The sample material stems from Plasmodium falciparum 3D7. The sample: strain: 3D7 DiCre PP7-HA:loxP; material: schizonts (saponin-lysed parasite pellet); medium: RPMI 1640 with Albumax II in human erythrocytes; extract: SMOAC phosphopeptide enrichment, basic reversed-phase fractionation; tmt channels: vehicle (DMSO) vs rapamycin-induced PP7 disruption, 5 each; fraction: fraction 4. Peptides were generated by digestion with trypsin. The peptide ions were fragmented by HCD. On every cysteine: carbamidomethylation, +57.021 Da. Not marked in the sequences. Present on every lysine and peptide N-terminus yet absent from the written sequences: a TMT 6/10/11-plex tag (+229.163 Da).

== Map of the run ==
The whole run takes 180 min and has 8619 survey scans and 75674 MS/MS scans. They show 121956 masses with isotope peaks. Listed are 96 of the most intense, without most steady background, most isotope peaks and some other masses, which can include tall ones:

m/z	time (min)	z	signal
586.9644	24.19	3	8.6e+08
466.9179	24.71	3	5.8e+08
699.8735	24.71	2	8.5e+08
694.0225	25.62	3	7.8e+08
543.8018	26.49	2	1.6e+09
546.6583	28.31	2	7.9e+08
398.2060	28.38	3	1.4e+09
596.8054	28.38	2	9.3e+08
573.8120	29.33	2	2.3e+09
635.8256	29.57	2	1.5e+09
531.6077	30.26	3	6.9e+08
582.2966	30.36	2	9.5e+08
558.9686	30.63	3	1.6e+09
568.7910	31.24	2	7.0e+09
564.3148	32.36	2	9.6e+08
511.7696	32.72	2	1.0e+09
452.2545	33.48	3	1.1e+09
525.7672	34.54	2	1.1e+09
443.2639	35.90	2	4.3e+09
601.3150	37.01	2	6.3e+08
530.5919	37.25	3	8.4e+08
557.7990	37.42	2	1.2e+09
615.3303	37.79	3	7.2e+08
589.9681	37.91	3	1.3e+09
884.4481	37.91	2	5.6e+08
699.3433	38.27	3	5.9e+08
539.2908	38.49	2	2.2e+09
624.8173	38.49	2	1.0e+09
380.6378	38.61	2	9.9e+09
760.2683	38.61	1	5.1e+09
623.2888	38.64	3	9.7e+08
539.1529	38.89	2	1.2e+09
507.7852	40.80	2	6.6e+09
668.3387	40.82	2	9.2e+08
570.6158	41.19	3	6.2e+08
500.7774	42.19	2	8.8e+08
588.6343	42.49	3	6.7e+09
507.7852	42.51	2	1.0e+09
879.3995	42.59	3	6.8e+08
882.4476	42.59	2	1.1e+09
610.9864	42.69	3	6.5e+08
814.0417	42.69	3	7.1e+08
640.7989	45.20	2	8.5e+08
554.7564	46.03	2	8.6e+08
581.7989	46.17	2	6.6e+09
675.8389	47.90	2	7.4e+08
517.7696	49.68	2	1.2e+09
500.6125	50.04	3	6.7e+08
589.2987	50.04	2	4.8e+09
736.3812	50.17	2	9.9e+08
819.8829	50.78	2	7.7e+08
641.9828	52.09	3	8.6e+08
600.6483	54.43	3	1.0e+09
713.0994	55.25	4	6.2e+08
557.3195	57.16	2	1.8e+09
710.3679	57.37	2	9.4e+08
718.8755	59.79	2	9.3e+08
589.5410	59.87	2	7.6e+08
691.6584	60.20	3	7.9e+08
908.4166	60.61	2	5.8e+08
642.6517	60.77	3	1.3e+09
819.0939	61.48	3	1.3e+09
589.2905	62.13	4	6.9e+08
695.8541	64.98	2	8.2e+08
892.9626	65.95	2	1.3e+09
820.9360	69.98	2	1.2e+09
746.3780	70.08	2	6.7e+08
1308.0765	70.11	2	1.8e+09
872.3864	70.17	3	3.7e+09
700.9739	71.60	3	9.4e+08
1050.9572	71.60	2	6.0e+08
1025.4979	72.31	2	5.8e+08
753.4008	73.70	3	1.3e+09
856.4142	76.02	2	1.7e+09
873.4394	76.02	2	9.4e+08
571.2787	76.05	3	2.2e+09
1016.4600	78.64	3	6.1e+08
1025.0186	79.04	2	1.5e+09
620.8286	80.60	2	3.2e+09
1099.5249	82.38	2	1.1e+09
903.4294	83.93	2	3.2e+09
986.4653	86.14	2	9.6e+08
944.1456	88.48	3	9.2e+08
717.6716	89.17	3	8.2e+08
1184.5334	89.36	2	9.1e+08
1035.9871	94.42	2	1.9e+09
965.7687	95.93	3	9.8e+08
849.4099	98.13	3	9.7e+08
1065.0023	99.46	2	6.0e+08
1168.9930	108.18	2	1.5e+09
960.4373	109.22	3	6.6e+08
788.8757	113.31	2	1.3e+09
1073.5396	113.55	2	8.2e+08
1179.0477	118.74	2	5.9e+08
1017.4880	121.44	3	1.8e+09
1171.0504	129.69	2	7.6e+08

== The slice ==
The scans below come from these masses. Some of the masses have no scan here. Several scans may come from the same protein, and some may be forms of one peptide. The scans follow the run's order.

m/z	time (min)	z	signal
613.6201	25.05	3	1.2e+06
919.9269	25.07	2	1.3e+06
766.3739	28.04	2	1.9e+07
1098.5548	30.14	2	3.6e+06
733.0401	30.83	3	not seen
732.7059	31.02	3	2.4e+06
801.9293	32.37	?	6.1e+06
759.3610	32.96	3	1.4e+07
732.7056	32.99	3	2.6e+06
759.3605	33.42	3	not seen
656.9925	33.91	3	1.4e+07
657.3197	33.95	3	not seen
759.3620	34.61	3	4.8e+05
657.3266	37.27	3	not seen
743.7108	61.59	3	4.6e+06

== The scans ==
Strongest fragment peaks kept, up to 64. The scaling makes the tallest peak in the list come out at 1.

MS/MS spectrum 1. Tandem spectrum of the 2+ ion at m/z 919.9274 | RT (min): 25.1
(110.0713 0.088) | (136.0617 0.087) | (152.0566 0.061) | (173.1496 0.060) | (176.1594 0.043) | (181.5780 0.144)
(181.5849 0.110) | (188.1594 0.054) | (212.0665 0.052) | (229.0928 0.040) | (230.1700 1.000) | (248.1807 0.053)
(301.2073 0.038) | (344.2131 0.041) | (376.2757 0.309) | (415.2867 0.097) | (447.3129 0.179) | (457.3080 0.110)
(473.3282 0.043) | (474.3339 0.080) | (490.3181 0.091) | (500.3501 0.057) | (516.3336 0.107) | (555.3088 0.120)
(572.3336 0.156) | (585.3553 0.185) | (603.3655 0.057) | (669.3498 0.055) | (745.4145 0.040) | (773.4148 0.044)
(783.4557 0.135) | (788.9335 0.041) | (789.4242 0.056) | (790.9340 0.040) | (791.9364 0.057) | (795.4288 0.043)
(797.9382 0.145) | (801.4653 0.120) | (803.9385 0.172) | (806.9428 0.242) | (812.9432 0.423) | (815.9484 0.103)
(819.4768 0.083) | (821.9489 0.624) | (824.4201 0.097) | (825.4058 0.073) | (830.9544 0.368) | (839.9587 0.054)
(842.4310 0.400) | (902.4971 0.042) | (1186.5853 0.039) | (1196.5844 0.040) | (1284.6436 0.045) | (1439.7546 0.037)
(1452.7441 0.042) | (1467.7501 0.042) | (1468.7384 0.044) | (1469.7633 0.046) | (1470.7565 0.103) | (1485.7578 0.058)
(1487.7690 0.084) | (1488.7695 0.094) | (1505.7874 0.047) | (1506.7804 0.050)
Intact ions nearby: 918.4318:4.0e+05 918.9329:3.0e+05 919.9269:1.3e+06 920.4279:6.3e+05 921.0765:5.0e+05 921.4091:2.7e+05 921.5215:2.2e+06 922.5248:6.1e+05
Peaks accounted for: 376.2757 (y1 +K), 447.3129 (y2 +A), 301.2073 (b1 +A), 457.3080 (b2 +R), 572.3336 (b3 +D), 773.4148 (b6 +GGS), 516.3336 (y3-H3PO4), 603.3655 (y4-H3PO4), 801.4653 (y6-H3PO4), 555.3088 (b3-NH3), 669.3498 (b5-NH3), 842.4310 (b7-H3PO4), 745.4145 (a6), 230.1700 (cleaved tag)
Leading candidate: ARDGGSS(+79.97)PTSS(+79.97)AK
Match confidence: 0.85
Runners-up: ARDGGSS(+79.97)PTS(+79.97)SAK (0.10)
Too few site-determining ions to place the modification firmly.

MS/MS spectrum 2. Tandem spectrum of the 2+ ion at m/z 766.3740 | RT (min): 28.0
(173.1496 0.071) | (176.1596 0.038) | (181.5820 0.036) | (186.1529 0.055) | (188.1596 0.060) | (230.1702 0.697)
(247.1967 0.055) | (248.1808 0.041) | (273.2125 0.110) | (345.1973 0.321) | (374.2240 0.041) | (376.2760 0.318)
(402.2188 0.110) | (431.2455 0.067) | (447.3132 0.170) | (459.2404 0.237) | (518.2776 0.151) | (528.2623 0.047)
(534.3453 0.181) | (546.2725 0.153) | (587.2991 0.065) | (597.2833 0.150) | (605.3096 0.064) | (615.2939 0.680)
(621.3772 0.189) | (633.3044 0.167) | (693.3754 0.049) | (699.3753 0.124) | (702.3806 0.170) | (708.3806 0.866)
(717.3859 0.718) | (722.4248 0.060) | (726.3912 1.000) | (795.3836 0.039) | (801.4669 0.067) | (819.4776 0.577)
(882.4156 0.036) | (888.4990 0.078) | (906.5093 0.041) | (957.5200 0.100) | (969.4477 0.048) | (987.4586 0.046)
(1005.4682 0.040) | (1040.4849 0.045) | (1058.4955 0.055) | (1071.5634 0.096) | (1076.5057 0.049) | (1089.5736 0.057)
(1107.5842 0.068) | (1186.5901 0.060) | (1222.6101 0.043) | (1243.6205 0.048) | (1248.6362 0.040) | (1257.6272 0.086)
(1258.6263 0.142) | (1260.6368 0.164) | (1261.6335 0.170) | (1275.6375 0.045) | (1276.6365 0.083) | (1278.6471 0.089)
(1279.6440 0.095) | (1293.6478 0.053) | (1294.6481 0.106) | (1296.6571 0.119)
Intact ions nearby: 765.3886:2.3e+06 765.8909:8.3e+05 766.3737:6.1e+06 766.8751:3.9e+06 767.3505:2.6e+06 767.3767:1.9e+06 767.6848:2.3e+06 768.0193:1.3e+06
Peaks accounted for: 376.2760 (y1 +K), 447.3132 (y2 +A), 534.3453 (y3 +S), 621.3772 (y4 +S), 722.4248 (y5 +T), 819.4776 (y6 +P), 345.1973 (b1 +D), 402.2188 (b2 +G), 459.2404 (b3 +G), 546.2725 (b4 +S), 801.4669 (y6-H2O), 888.4990 (y7-H3PO4), 969.4477 (y7-NH3), 1089.5736 (y10-H3PO4), 528.2623 (b4-H2O), 615.2939 (b5-H3PO4), 987.4586 (b9-H3PO4), 1058.4955 (b10-H3PO4), 374.2240 (a2), 431.2455 (a3), 518.2776 (a4), 717.3859 (p-H3PO4^2), 230.1702 (cleaved tag)
Leading candidate: DGGSS(+79.97)PTSSAK
Match confidence: 0.95
Runners-up: DGGS(+79.97)SPTSSAK (0.05)
Too few site-determining ions to place the modification firmly.

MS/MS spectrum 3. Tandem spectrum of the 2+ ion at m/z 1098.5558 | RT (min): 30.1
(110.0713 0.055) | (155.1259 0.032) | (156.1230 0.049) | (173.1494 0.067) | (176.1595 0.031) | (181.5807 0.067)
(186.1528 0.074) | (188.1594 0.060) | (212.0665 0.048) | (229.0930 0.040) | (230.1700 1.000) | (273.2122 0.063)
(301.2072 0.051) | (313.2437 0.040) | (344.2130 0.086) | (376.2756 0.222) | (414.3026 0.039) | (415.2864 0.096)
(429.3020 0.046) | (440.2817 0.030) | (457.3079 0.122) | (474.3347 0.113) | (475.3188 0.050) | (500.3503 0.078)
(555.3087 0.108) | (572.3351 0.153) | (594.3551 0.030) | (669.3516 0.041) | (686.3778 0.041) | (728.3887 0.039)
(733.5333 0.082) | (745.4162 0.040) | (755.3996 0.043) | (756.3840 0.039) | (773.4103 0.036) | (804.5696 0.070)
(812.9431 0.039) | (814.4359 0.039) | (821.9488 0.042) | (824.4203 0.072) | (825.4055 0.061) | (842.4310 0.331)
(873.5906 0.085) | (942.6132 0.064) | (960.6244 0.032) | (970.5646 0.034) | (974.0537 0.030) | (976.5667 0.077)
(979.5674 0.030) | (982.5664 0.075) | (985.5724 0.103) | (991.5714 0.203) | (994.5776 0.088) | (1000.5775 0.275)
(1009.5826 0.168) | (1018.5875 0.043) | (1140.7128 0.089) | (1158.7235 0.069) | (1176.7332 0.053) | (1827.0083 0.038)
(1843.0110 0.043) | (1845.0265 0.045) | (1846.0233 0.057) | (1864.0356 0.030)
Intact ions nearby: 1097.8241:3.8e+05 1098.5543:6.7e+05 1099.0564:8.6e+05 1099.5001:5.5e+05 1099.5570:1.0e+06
Relative to scan 1, this peptide measures about 357.26 Da heavier. Recurring here: that scan's b1, b2, b3, b6 and y1. Moved by the same mass: that scan's y2 to 804.5696 (y3 here).
Peaks accounted for: 376.2756 (y1 +K), 733.5333 (y2 +K), 804.5696 (y3 +A), 301.2072 (b1 +A), 457.3079 (b2 +R), 572.3351 (b3 +D), 686.3778 (b5 +GG), 773.4103 (b6 +S), 873.5906 (y4-H3PO4), 960.6244 (y5-H3PO4), 1158.7235 (y7-H3PO4), 440.2817 (b2-NH3), 555.3087 (b3-NH3), 669.3516 (b5-NH3), 755.3996 (b6-H2O), 756.3840 (b6-NH3), 842.4310 (b7-H3PO4), 273.2122 (a1), 745.4162 (a6), 230.1700 (cleaved tag)
Leading candidate: ARDGGSS(+79.97)PTSS(+79.97)AKK
Match confidence: 0.80
Runners-up: ARDGGSS(+79.97)PTS(+79.97)SAKK (0.15)
Too few site-determining ions to place the modification firmly.

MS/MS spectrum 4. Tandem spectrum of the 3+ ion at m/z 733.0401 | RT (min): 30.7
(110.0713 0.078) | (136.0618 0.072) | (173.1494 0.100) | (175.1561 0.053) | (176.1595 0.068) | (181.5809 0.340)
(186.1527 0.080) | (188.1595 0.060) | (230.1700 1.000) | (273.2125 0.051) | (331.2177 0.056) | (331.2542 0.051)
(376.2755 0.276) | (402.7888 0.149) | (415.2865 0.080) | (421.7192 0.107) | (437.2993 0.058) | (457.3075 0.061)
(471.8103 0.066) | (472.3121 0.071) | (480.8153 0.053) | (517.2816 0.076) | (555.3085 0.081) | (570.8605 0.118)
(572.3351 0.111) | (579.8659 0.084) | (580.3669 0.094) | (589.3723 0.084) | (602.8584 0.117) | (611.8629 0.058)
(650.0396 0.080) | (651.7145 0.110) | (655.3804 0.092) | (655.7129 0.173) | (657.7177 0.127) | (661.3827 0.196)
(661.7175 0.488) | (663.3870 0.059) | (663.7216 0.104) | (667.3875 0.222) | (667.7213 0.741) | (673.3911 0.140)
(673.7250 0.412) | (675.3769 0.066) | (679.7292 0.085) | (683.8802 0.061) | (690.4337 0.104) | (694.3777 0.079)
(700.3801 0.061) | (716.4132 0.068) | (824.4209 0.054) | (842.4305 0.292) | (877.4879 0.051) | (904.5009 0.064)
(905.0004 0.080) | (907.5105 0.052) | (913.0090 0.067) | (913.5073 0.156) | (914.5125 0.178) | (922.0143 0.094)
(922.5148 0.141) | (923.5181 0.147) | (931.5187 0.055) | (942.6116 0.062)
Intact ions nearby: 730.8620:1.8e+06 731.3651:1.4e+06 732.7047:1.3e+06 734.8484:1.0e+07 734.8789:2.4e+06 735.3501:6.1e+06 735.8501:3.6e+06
Peaks accounted for: 376.2755 (y1 +K), 402.7888 (y3^2 +AK), 457.3075 (b2 +AR), 572.3351 (b3 +D), 437.2993 (y4-H3PO4^2), 480.8153 (y5-H3PO4^2), 579.8659 (y7-H3PO4^2), 555.3085 (b3-NH3), 842.4305 (b7-H3PO4), 421.7192 (b7-H3PO4^2), 273.2125 (a1), 230.1700 (cleaved tag), 580.3669 (y7-H3PO4^2+i)
Leading candidate: ARDGGSS(+79.97)PTSS(+79.97)AKK via the M+1 peak
Match confidence: 0.45
Runners-up: ARDGGSS(+79.97)PTS(+79.97)SAKK via the M+1 peak (0.05); ARDGGS(+79.97)SPTSS(+79.97)AKK via the M+1 peak (0.05)
Too few site-determining ions to place the modification firmly.

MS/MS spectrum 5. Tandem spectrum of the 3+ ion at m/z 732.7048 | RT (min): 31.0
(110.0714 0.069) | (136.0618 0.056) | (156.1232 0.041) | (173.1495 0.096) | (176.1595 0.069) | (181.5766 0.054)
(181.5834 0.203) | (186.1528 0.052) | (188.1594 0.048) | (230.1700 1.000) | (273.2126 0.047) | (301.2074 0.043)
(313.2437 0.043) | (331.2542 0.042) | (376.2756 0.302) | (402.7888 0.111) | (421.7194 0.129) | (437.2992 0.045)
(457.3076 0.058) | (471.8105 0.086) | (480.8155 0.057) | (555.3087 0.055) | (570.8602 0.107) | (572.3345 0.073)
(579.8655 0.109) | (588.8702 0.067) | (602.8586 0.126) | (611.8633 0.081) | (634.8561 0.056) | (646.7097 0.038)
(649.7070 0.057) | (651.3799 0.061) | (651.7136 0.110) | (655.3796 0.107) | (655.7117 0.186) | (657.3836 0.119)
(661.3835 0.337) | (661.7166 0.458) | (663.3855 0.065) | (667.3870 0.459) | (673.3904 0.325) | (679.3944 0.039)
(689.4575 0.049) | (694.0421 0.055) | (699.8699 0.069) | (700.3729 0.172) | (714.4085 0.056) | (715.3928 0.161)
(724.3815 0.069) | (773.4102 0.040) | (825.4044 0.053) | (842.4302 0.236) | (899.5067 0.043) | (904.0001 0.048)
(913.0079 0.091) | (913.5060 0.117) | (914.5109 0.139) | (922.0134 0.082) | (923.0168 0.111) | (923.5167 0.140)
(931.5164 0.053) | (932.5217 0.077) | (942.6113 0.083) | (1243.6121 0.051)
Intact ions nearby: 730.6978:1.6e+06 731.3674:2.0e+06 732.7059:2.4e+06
Relative to scan 1, the neutral mass is about 357.25 Da heavier. Recurring here: scan 1's b1, b2, b3, b6 and y1.
Peaks accounted for: 376.2756 (y1 +K), 402.7888 (y3^2 +AK), 301.2074 (b1 +A), 457.3076 (b2 +R), 572.3345 (b3 +D), 773.4102 (b6 +GGS), 437.2992 (y4-H3PO4^2), 480.8155 (y5-H3PO4^2), 579.8655 (y7-H3PO4^2), 555.3087 (b3-NH3), 842.4302 (b7-H3PO4), 421.7194 (b7-H3PO4^2), 273.2126 (a1), 230.1700 (cleaved tag)
Leading candidate: ARDGGSS(+79.97)PTSS(+79.97)AKK
Match confidence: 0.85
Runners-up: ARDGGSS(+79.97)PTS(+79.97)SAKK (0.10)
Too few site-determining ions to place the modification firmly.

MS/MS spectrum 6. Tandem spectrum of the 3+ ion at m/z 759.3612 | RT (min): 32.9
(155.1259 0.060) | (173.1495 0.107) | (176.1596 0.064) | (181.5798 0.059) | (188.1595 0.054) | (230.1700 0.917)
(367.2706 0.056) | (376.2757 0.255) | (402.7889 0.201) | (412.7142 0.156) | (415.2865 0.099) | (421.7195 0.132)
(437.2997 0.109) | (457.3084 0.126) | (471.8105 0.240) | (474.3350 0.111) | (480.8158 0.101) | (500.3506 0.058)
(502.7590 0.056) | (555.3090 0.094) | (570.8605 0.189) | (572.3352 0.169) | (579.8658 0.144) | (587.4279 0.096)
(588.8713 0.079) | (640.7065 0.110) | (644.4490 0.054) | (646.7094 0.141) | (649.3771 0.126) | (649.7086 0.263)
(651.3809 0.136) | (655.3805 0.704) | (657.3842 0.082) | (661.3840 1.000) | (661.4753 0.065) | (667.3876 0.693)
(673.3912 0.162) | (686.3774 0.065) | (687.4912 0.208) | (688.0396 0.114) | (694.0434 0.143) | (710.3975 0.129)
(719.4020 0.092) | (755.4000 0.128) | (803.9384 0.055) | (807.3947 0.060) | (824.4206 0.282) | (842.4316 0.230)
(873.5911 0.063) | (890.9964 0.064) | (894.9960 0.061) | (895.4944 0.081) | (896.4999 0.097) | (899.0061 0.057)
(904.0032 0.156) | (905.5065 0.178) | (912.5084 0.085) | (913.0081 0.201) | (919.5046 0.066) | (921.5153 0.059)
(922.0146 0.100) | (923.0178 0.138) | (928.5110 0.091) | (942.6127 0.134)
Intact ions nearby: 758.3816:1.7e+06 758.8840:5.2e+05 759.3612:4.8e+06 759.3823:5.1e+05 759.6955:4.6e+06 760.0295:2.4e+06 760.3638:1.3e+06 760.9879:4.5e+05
Peaks accounted for: 376.2757 (y1 +K), 367.2706 (y2^2 +K), 402.7889 (y3^2 +A), 457.3084 (b2 +AR), 572.3352 (b3 +D), 686.3774 (b5 +GG), 873.5911 (y4-H3PO4), 437.2997 (y4-H3PO4^2), 480.8158 (y5-H3PO4^2), 555.3090 (b3-NH3), 755.4000 (b6-H2O), 842.4316 (b7-H3PO4), 421.7195 (b7-H3PO4^2), 230.1700 (cleaved tag)
Leading candidate: ARDGGSS(+79.97)PT(+79.97)SS(+79.97)AKK
Match confidence: 0.45
Runners-up: ARDGGSS(+79.97)PTS(+79.97)S(+79.97)AKK (0.25); ARDGGS(+79.97)SPT(+79.97)SS(+79.97)AKK (0.15); ARDGGS(+79.97)SPTS(+79.97)S(+79.97)AKK (0.05)
Too few site-determining ions to place the modification firmly.

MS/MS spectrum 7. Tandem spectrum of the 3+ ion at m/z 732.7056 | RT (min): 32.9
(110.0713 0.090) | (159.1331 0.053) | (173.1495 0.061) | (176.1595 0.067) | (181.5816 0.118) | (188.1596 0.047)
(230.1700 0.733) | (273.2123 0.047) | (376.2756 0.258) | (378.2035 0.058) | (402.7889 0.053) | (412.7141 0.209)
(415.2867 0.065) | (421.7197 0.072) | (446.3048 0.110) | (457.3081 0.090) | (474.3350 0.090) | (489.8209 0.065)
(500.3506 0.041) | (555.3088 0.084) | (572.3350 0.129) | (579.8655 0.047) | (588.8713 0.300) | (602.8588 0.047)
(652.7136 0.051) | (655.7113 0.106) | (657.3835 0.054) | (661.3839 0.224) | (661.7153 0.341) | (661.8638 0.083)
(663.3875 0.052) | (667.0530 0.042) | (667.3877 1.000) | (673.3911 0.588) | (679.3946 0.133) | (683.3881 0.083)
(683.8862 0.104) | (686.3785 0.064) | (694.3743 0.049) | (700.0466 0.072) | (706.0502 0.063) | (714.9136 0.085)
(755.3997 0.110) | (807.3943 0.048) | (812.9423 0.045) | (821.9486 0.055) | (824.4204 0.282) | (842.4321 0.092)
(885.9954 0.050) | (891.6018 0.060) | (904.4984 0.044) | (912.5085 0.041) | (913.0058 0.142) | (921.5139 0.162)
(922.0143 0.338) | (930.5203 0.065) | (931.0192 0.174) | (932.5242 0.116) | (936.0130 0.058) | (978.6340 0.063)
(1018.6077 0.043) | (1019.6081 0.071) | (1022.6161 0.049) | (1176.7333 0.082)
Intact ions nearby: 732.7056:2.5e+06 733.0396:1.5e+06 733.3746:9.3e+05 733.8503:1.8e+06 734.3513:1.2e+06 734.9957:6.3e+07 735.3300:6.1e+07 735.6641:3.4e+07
Peaks accounted for: 376.2756 (y1 +K), 402.7889 (y3^2 +AK), 891.6018 (y4 +S), 446.3048 (y4^2), 978.6340 (y5 +S), 489.8209 (y5^2), 457.3081 (b2 +AR), 572.3350 (b3 +D), 686.3785 (b5 +GG), 579.8655 (y7-H3PO4^2), 555.3088 (b3-NH3), 755.3997 (b6-H3PO4), 378.2035 (b6-H3PO4^2), 842.4321 (b7-H3PO4), 421.7197 (b7-H3PO4^2), 273.2123 (a1), 700.0466 (p-H3PO4^3), 230.1700 (cleaved tag)
Leading candidate: ARDGGS(+79.97)SPT(+79.97)SSAKK
Match confidence: 0.45
Runners-up: ARDGGS(+79.97)S(+79.97)PTSSAKK (0.35); ARDGGSS(+79.97)PT(+79.97)SSAKK (0.15)
Too few site-determining ions to place the modification firmly.

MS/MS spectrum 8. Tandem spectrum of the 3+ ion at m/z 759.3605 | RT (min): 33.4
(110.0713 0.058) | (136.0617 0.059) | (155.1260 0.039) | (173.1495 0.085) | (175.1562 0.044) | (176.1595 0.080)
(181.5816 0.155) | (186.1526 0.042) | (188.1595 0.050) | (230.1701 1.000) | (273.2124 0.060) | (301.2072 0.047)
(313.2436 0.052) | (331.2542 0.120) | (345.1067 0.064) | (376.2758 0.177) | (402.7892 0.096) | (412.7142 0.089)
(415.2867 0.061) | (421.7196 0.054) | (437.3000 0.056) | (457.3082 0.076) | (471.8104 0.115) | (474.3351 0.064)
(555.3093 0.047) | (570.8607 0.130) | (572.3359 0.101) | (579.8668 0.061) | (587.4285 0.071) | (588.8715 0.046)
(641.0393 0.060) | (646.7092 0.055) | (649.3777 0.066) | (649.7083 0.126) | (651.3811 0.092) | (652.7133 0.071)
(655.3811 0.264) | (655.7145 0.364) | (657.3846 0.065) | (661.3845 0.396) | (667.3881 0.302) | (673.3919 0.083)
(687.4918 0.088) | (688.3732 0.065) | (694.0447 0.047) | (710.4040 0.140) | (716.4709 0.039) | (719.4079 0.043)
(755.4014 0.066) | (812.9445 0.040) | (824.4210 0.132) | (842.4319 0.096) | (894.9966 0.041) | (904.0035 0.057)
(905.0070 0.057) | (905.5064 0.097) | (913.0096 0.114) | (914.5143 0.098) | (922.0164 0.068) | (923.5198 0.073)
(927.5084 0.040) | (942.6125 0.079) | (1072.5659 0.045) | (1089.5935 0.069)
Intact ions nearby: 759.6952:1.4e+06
Peaks accounted for: 376.2758 (y1 +K), 402.7892 (y3^2 +AK), 301.2072 (b1 +A), 457.3082 (b2 +R), 572.3359 (b3 +D), 437.3000 (y4-H3PO4^2), 555.3093 (b3-NH3), 755.4014 (b6-H2O), 842.4319 (b7-H3PO4), 421.7196 (b7-H3PO4^2), 273.2124 (a1), 230.1701 (cleaved tag)
Leading candidate: ARDGGSS(+79.97)PTS(+79.97)S(+79.97)AKK
Match confidence: 0.35
Runners-up: ARDGGS(+79.97)SPTS(+79.97)S(+79.97)AKK (0.15); ARDGGSS(+79.97)PT(+79.97)SS(+79.97)AKK (0.10); ARDGGS(+79.97)SPT(+79.97)SS(+79.97)AKK (0.05)
Too few site-determining ions to place the modification firmly.

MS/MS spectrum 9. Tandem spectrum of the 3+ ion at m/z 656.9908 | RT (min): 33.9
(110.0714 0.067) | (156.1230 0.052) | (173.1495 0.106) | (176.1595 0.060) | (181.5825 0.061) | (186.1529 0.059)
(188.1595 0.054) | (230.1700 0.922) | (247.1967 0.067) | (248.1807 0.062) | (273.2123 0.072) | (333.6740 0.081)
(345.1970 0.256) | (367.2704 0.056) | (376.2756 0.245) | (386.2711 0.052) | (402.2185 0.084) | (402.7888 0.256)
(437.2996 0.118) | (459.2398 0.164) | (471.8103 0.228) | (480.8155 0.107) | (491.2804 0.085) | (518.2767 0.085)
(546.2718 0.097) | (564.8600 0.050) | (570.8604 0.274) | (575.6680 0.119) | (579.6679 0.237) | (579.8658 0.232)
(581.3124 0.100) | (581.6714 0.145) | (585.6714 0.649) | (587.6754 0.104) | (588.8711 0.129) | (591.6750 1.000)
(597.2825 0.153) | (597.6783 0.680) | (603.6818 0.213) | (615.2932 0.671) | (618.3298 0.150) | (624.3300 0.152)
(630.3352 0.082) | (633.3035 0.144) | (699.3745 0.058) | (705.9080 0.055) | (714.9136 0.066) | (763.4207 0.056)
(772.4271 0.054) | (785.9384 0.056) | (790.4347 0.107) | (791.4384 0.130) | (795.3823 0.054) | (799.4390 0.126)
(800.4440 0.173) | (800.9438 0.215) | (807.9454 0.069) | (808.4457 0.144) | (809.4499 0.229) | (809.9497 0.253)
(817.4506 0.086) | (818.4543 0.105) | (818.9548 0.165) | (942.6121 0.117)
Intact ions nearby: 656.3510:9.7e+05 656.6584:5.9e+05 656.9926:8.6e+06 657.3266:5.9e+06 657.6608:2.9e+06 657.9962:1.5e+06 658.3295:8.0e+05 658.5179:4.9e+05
Relative to scan 5, this peptide measures about 227.14 Da lighter. Recurring here: that scan's y1 and y3^2. Moved by the same mass: that scan's b3 to 345.1970 (b1 here), b6 to 546.2718 (b4 here).
Peaks accounted for: 376.2756 (y1 +K), 367.2704 (y2^2 +K), 402.7888 (y3^2 +A), 345.1970 (b1 +D), 402.2185 (b2 +G), 459.2398 (b3 +G), 546.2718 (b4 +S), 437.2996 (y4-H3PO4^2), 480.8155 (y5-H3PO4^2), 579.8658 (y7-H3PO4^2), 615.2932 (b5-H3PO4), 518.2767 (a4), 624.3300 (p-H3PO4^3), 230.1700 (cleaved tag)
Leading candidate: DGGSS(+79.97)PTSS(+79.97)AKK
Match confidence: 0.75
Runners-up: DGGSSPT(+79.97)SS(+79.97)AKK (0.10); DGGSS(+79.97)PTS(+79.97)SAKK (0.10)
Too few site-determining ions to place the modification firmly.

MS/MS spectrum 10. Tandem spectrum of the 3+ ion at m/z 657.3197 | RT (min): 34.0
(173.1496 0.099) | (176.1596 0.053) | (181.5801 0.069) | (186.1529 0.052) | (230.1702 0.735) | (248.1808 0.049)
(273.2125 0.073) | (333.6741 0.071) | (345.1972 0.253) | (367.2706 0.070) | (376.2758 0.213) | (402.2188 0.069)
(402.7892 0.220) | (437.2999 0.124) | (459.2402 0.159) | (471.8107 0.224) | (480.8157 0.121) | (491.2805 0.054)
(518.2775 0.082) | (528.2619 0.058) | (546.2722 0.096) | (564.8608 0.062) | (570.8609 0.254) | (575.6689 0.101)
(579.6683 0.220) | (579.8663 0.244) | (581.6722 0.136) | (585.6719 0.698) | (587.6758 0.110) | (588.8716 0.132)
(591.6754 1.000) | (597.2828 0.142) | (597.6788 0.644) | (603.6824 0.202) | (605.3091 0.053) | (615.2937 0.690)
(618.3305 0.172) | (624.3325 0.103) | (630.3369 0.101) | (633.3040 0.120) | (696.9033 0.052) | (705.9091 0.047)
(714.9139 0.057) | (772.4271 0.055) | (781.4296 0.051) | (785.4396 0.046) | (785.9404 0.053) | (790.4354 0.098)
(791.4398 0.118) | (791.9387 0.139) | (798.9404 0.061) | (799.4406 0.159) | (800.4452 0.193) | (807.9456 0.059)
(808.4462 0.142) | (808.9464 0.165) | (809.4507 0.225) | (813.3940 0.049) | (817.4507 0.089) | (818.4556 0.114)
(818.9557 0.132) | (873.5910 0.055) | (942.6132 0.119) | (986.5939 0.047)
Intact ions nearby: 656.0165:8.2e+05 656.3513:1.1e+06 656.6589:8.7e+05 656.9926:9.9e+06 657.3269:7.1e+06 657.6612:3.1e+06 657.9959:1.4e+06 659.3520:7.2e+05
Peaks accounted for: 376.2758 (y1 +K), 367.2706 (y2^2 +K), 402.7892 (y3^2 +A), 345.1972 (b1 +D), 402.2188 (b2 +G), 459.2402 (b3 +G), 546.2722 (b4 +S), 873.5910 (y4-H3PO4), 437.2999 (y4-H3PO4^2), 480.8157 (y5-H3PO4^2), 579.8663 (y7-H3PO4^2), 528.2619 (b4-H2O), 615.2937 (b5-H3PO4), 813.3940 (b7-H3PO4), 518.2775 (a4), 624.3325 (p-H3PO4^3), 230.1702 (cleaved tag)
Leading candidate: DGGSS(+79.97)PTSS(+79.97)AKK via the M+1 peak
Match confidence: 0.65
Runners-up: DGGSSPT(+79.97)SS(+79.97)AKK via the M+1 peak (0.05)
Too few site-determining ions to place the modification firmly.

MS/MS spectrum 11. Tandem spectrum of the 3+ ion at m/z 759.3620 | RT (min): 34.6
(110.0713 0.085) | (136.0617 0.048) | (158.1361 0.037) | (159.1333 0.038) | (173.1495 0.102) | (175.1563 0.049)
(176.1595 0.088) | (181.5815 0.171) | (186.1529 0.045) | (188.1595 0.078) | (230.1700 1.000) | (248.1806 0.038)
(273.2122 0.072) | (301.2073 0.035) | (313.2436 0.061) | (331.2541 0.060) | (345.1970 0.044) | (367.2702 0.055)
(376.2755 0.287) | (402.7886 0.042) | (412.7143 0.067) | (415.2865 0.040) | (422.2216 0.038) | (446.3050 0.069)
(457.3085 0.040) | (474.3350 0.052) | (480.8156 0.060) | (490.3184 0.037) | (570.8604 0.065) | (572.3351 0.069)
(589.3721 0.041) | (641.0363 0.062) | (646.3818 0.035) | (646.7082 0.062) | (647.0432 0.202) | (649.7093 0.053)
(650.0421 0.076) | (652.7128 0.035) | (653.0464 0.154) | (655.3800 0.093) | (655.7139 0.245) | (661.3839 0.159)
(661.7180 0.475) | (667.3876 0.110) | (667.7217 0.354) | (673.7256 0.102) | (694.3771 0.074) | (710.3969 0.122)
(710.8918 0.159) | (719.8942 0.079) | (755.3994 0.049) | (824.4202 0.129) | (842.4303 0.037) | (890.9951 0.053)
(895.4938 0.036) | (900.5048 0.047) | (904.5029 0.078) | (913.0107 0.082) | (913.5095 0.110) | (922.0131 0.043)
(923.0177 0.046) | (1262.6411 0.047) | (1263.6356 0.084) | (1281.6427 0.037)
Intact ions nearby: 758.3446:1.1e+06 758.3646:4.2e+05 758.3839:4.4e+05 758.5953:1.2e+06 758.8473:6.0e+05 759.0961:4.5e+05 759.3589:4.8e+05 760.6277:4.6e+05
Peaks accounted for: 376.2755 (y1 +K), 367.2702 (y2^2 +K), 402.7886 (y3^2 +A), 446.3050 (y4^2 +S), 301.2073 (b1 +A), 457.3085 (b2 +R), 572.3351 (b3 +D), 480.8156 (y5-H3PO4^2), 755.3994 (b6-H3PO4), 842.4303 (b7-H3PO4), 273.2122 (a1), 230.1700 (cleaved tag)
Leading candidate: ARDGGS(+79.97)SPT(+79.97)S(+79.97)SAKK
Match confidence: 0.30
Runners-up: ARDGGSS(+79.97)PT(+79.97)S(+79.97)SAKK (0.20); ARDGGS(+79.97)SPT(+79.97)SS(+79.97)AKK (0.10); ARDGGS(+79.97)S(+79.97)PTS(+79.97)SAKK (0.05)
Too few site-determining ions to place the modification firmly.

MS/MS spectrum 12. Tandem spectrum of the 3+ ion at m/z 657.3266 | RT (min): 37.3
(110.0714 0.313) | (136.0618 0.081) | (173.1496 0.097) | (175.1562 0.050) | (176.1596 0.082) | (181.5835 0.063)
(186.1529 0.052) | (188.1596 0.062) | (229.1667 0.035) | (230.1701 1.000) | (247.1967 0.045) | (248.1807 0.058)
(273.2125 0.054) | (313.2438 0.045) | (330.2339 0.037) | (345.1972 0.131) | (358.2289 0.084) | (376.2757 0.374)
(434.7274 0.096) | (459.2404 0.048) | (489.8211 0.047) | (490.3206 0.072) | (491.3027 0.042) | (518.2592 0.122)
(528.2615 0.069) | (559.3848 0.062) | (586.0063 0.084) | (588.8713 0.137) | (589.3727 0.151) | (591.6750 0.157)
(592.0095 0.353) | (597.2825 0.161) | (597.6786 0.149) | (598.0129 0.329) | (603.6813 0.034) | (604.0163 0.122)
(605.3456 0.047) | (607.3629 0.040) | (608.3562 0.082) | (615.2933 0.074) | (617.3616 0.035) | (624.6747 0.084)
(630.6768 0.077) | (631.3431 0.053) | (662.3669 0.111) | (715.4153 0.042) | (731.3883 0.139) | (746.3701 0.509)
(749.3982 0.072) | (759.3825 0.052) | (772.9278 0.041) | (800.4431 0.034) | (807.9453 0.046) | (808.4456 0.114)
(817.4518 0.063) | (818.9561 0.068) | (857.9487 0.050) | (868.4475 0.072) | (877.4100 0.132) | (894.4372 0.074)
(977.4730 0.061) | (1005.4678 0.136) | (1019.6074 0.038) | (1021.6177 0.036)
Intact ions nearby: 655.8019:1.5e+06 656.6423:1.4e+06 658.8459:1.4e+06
Peaks accounted for: 376.2757 (y1 +K), 489.8211 (y5^2), 588.8713 (y7^2 +PT), 345.1972 (b1 +D), 459.2404 (b3 +GG), 528.2615 (b4-H3PO4), 230.1701 (cleaved tag), 490.3206 (y5^2+i), 589.3727 (y7^2+i)
Leading candidate: DGGS(+79.97)S(+79.97)PTSSAKK via the M+1 peak
Match confidence: 0.45
Runners-up: DGGSS(+79.97)PT(+79.97)SSAKK via the M+1 peak (0.10); DGGS(+79.97)SPT(+79.97)SSAKK via the M+1 peak (0.10)
Too few site-determining ions to place the modification firmly.

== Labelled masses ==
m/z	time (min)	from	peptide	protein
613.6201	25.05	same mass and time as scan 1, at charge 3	ARDGGSS(+79.97)PTSS(+79.97)AK (site uncertain)	Probable ATP-dependent 6-phosphofructokinase (Q8I2Z8)
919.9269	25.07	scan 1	ARDGGSS(+79.97)PTSS(+79.97)AK (site uncertain)	Probable ATP-dependent 6-phosphofructokinase (Q8I2Z8)
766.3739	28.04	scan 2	DGGSS(+79.97)PTSSAK (site uncertain)	Probable ATP-dependent 6-phosphofructokinase (Q8I2Z8)
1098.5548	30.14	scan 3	ARDGGSS(+79.97)PTSS(+79.97)AKK (site uncertain)	Probable ATP-dependent 6-phosphofructokinase (Q8I2Z8)
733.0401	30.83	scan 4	ARDGGSS(+79.97)PTSS(+79.97)AKK via the M+1 peak (only a guess)	Probable ATP-dependent 6-phosphofructokinase (Q8I2Z8), if the peptide is right
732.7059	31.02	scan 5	ARDGGSS(+79.97)PTSS(+79.97)AKK (site uncertain)	Probable ATP-dependent 6-phosphofructokinase (Q8I2Z8)
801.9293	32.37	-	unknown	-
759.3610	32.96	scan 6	ARDGGSS(+79.97)PT(+79.97)SS(+79.97)AKK (site uncertain)	Probable ATP-dependent 6-phosphofructokinase (Q8I2Z8)
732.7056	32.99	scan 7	ARDGGS(+79.97)SPT(+79.97)SSAKK (site uncertain)	Probable ATP-dependent 6-phosphofructokinase (Q8I2Z8)
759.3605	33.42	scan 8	ARDGGSS(+79.97)PTS(+79.97)S(+79.97)AKK (only a guess)	Probable ATP-dependent 6-phosphofructokinase (Q8I2Z8), if the peptide is right
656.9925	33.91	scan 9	DGGSS(+79.97)PTSS(+79.97)AKK (site uncertain)	Probable ATP-dependent 6-phosphofructokinase (Q8I2Z8)
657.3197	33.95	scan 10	DGGSS(+79.97)PTSS(+79.97)AKK via the M+1 peak (uncertain)	Probable ATP-dependent 6-phosphofructokinase (Q8I2Z8), if the peptide is right
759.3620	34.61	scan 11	ARDGGS(+79.97)SPT(+79.97)S(+79.97)SAKK (only a guess)	Probable ATP-dependent 6-phosphofructokinase (Q8I2Z8), if the peptide is right
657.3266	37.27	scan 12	DGGS(+79.97)S(+79.97)PTSSAKK via the M+1 peak (only a guess)	Probable ATP-dependent 6-phosphofructokinase (Q8I2Z8), if the peptide is right
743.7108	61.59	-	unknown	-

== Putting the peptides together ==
- Scans 1, 2, 3, 5, 6, 7 and 9: 4 peptides of Probable ATP-dependent 6-phosphofructokinase (PF3D7_0915400, Q8I2Z8). These scans cover residues 678-691 of its 1418 residues. Scans 4, 8, 10, 11 and 12 may belong here too.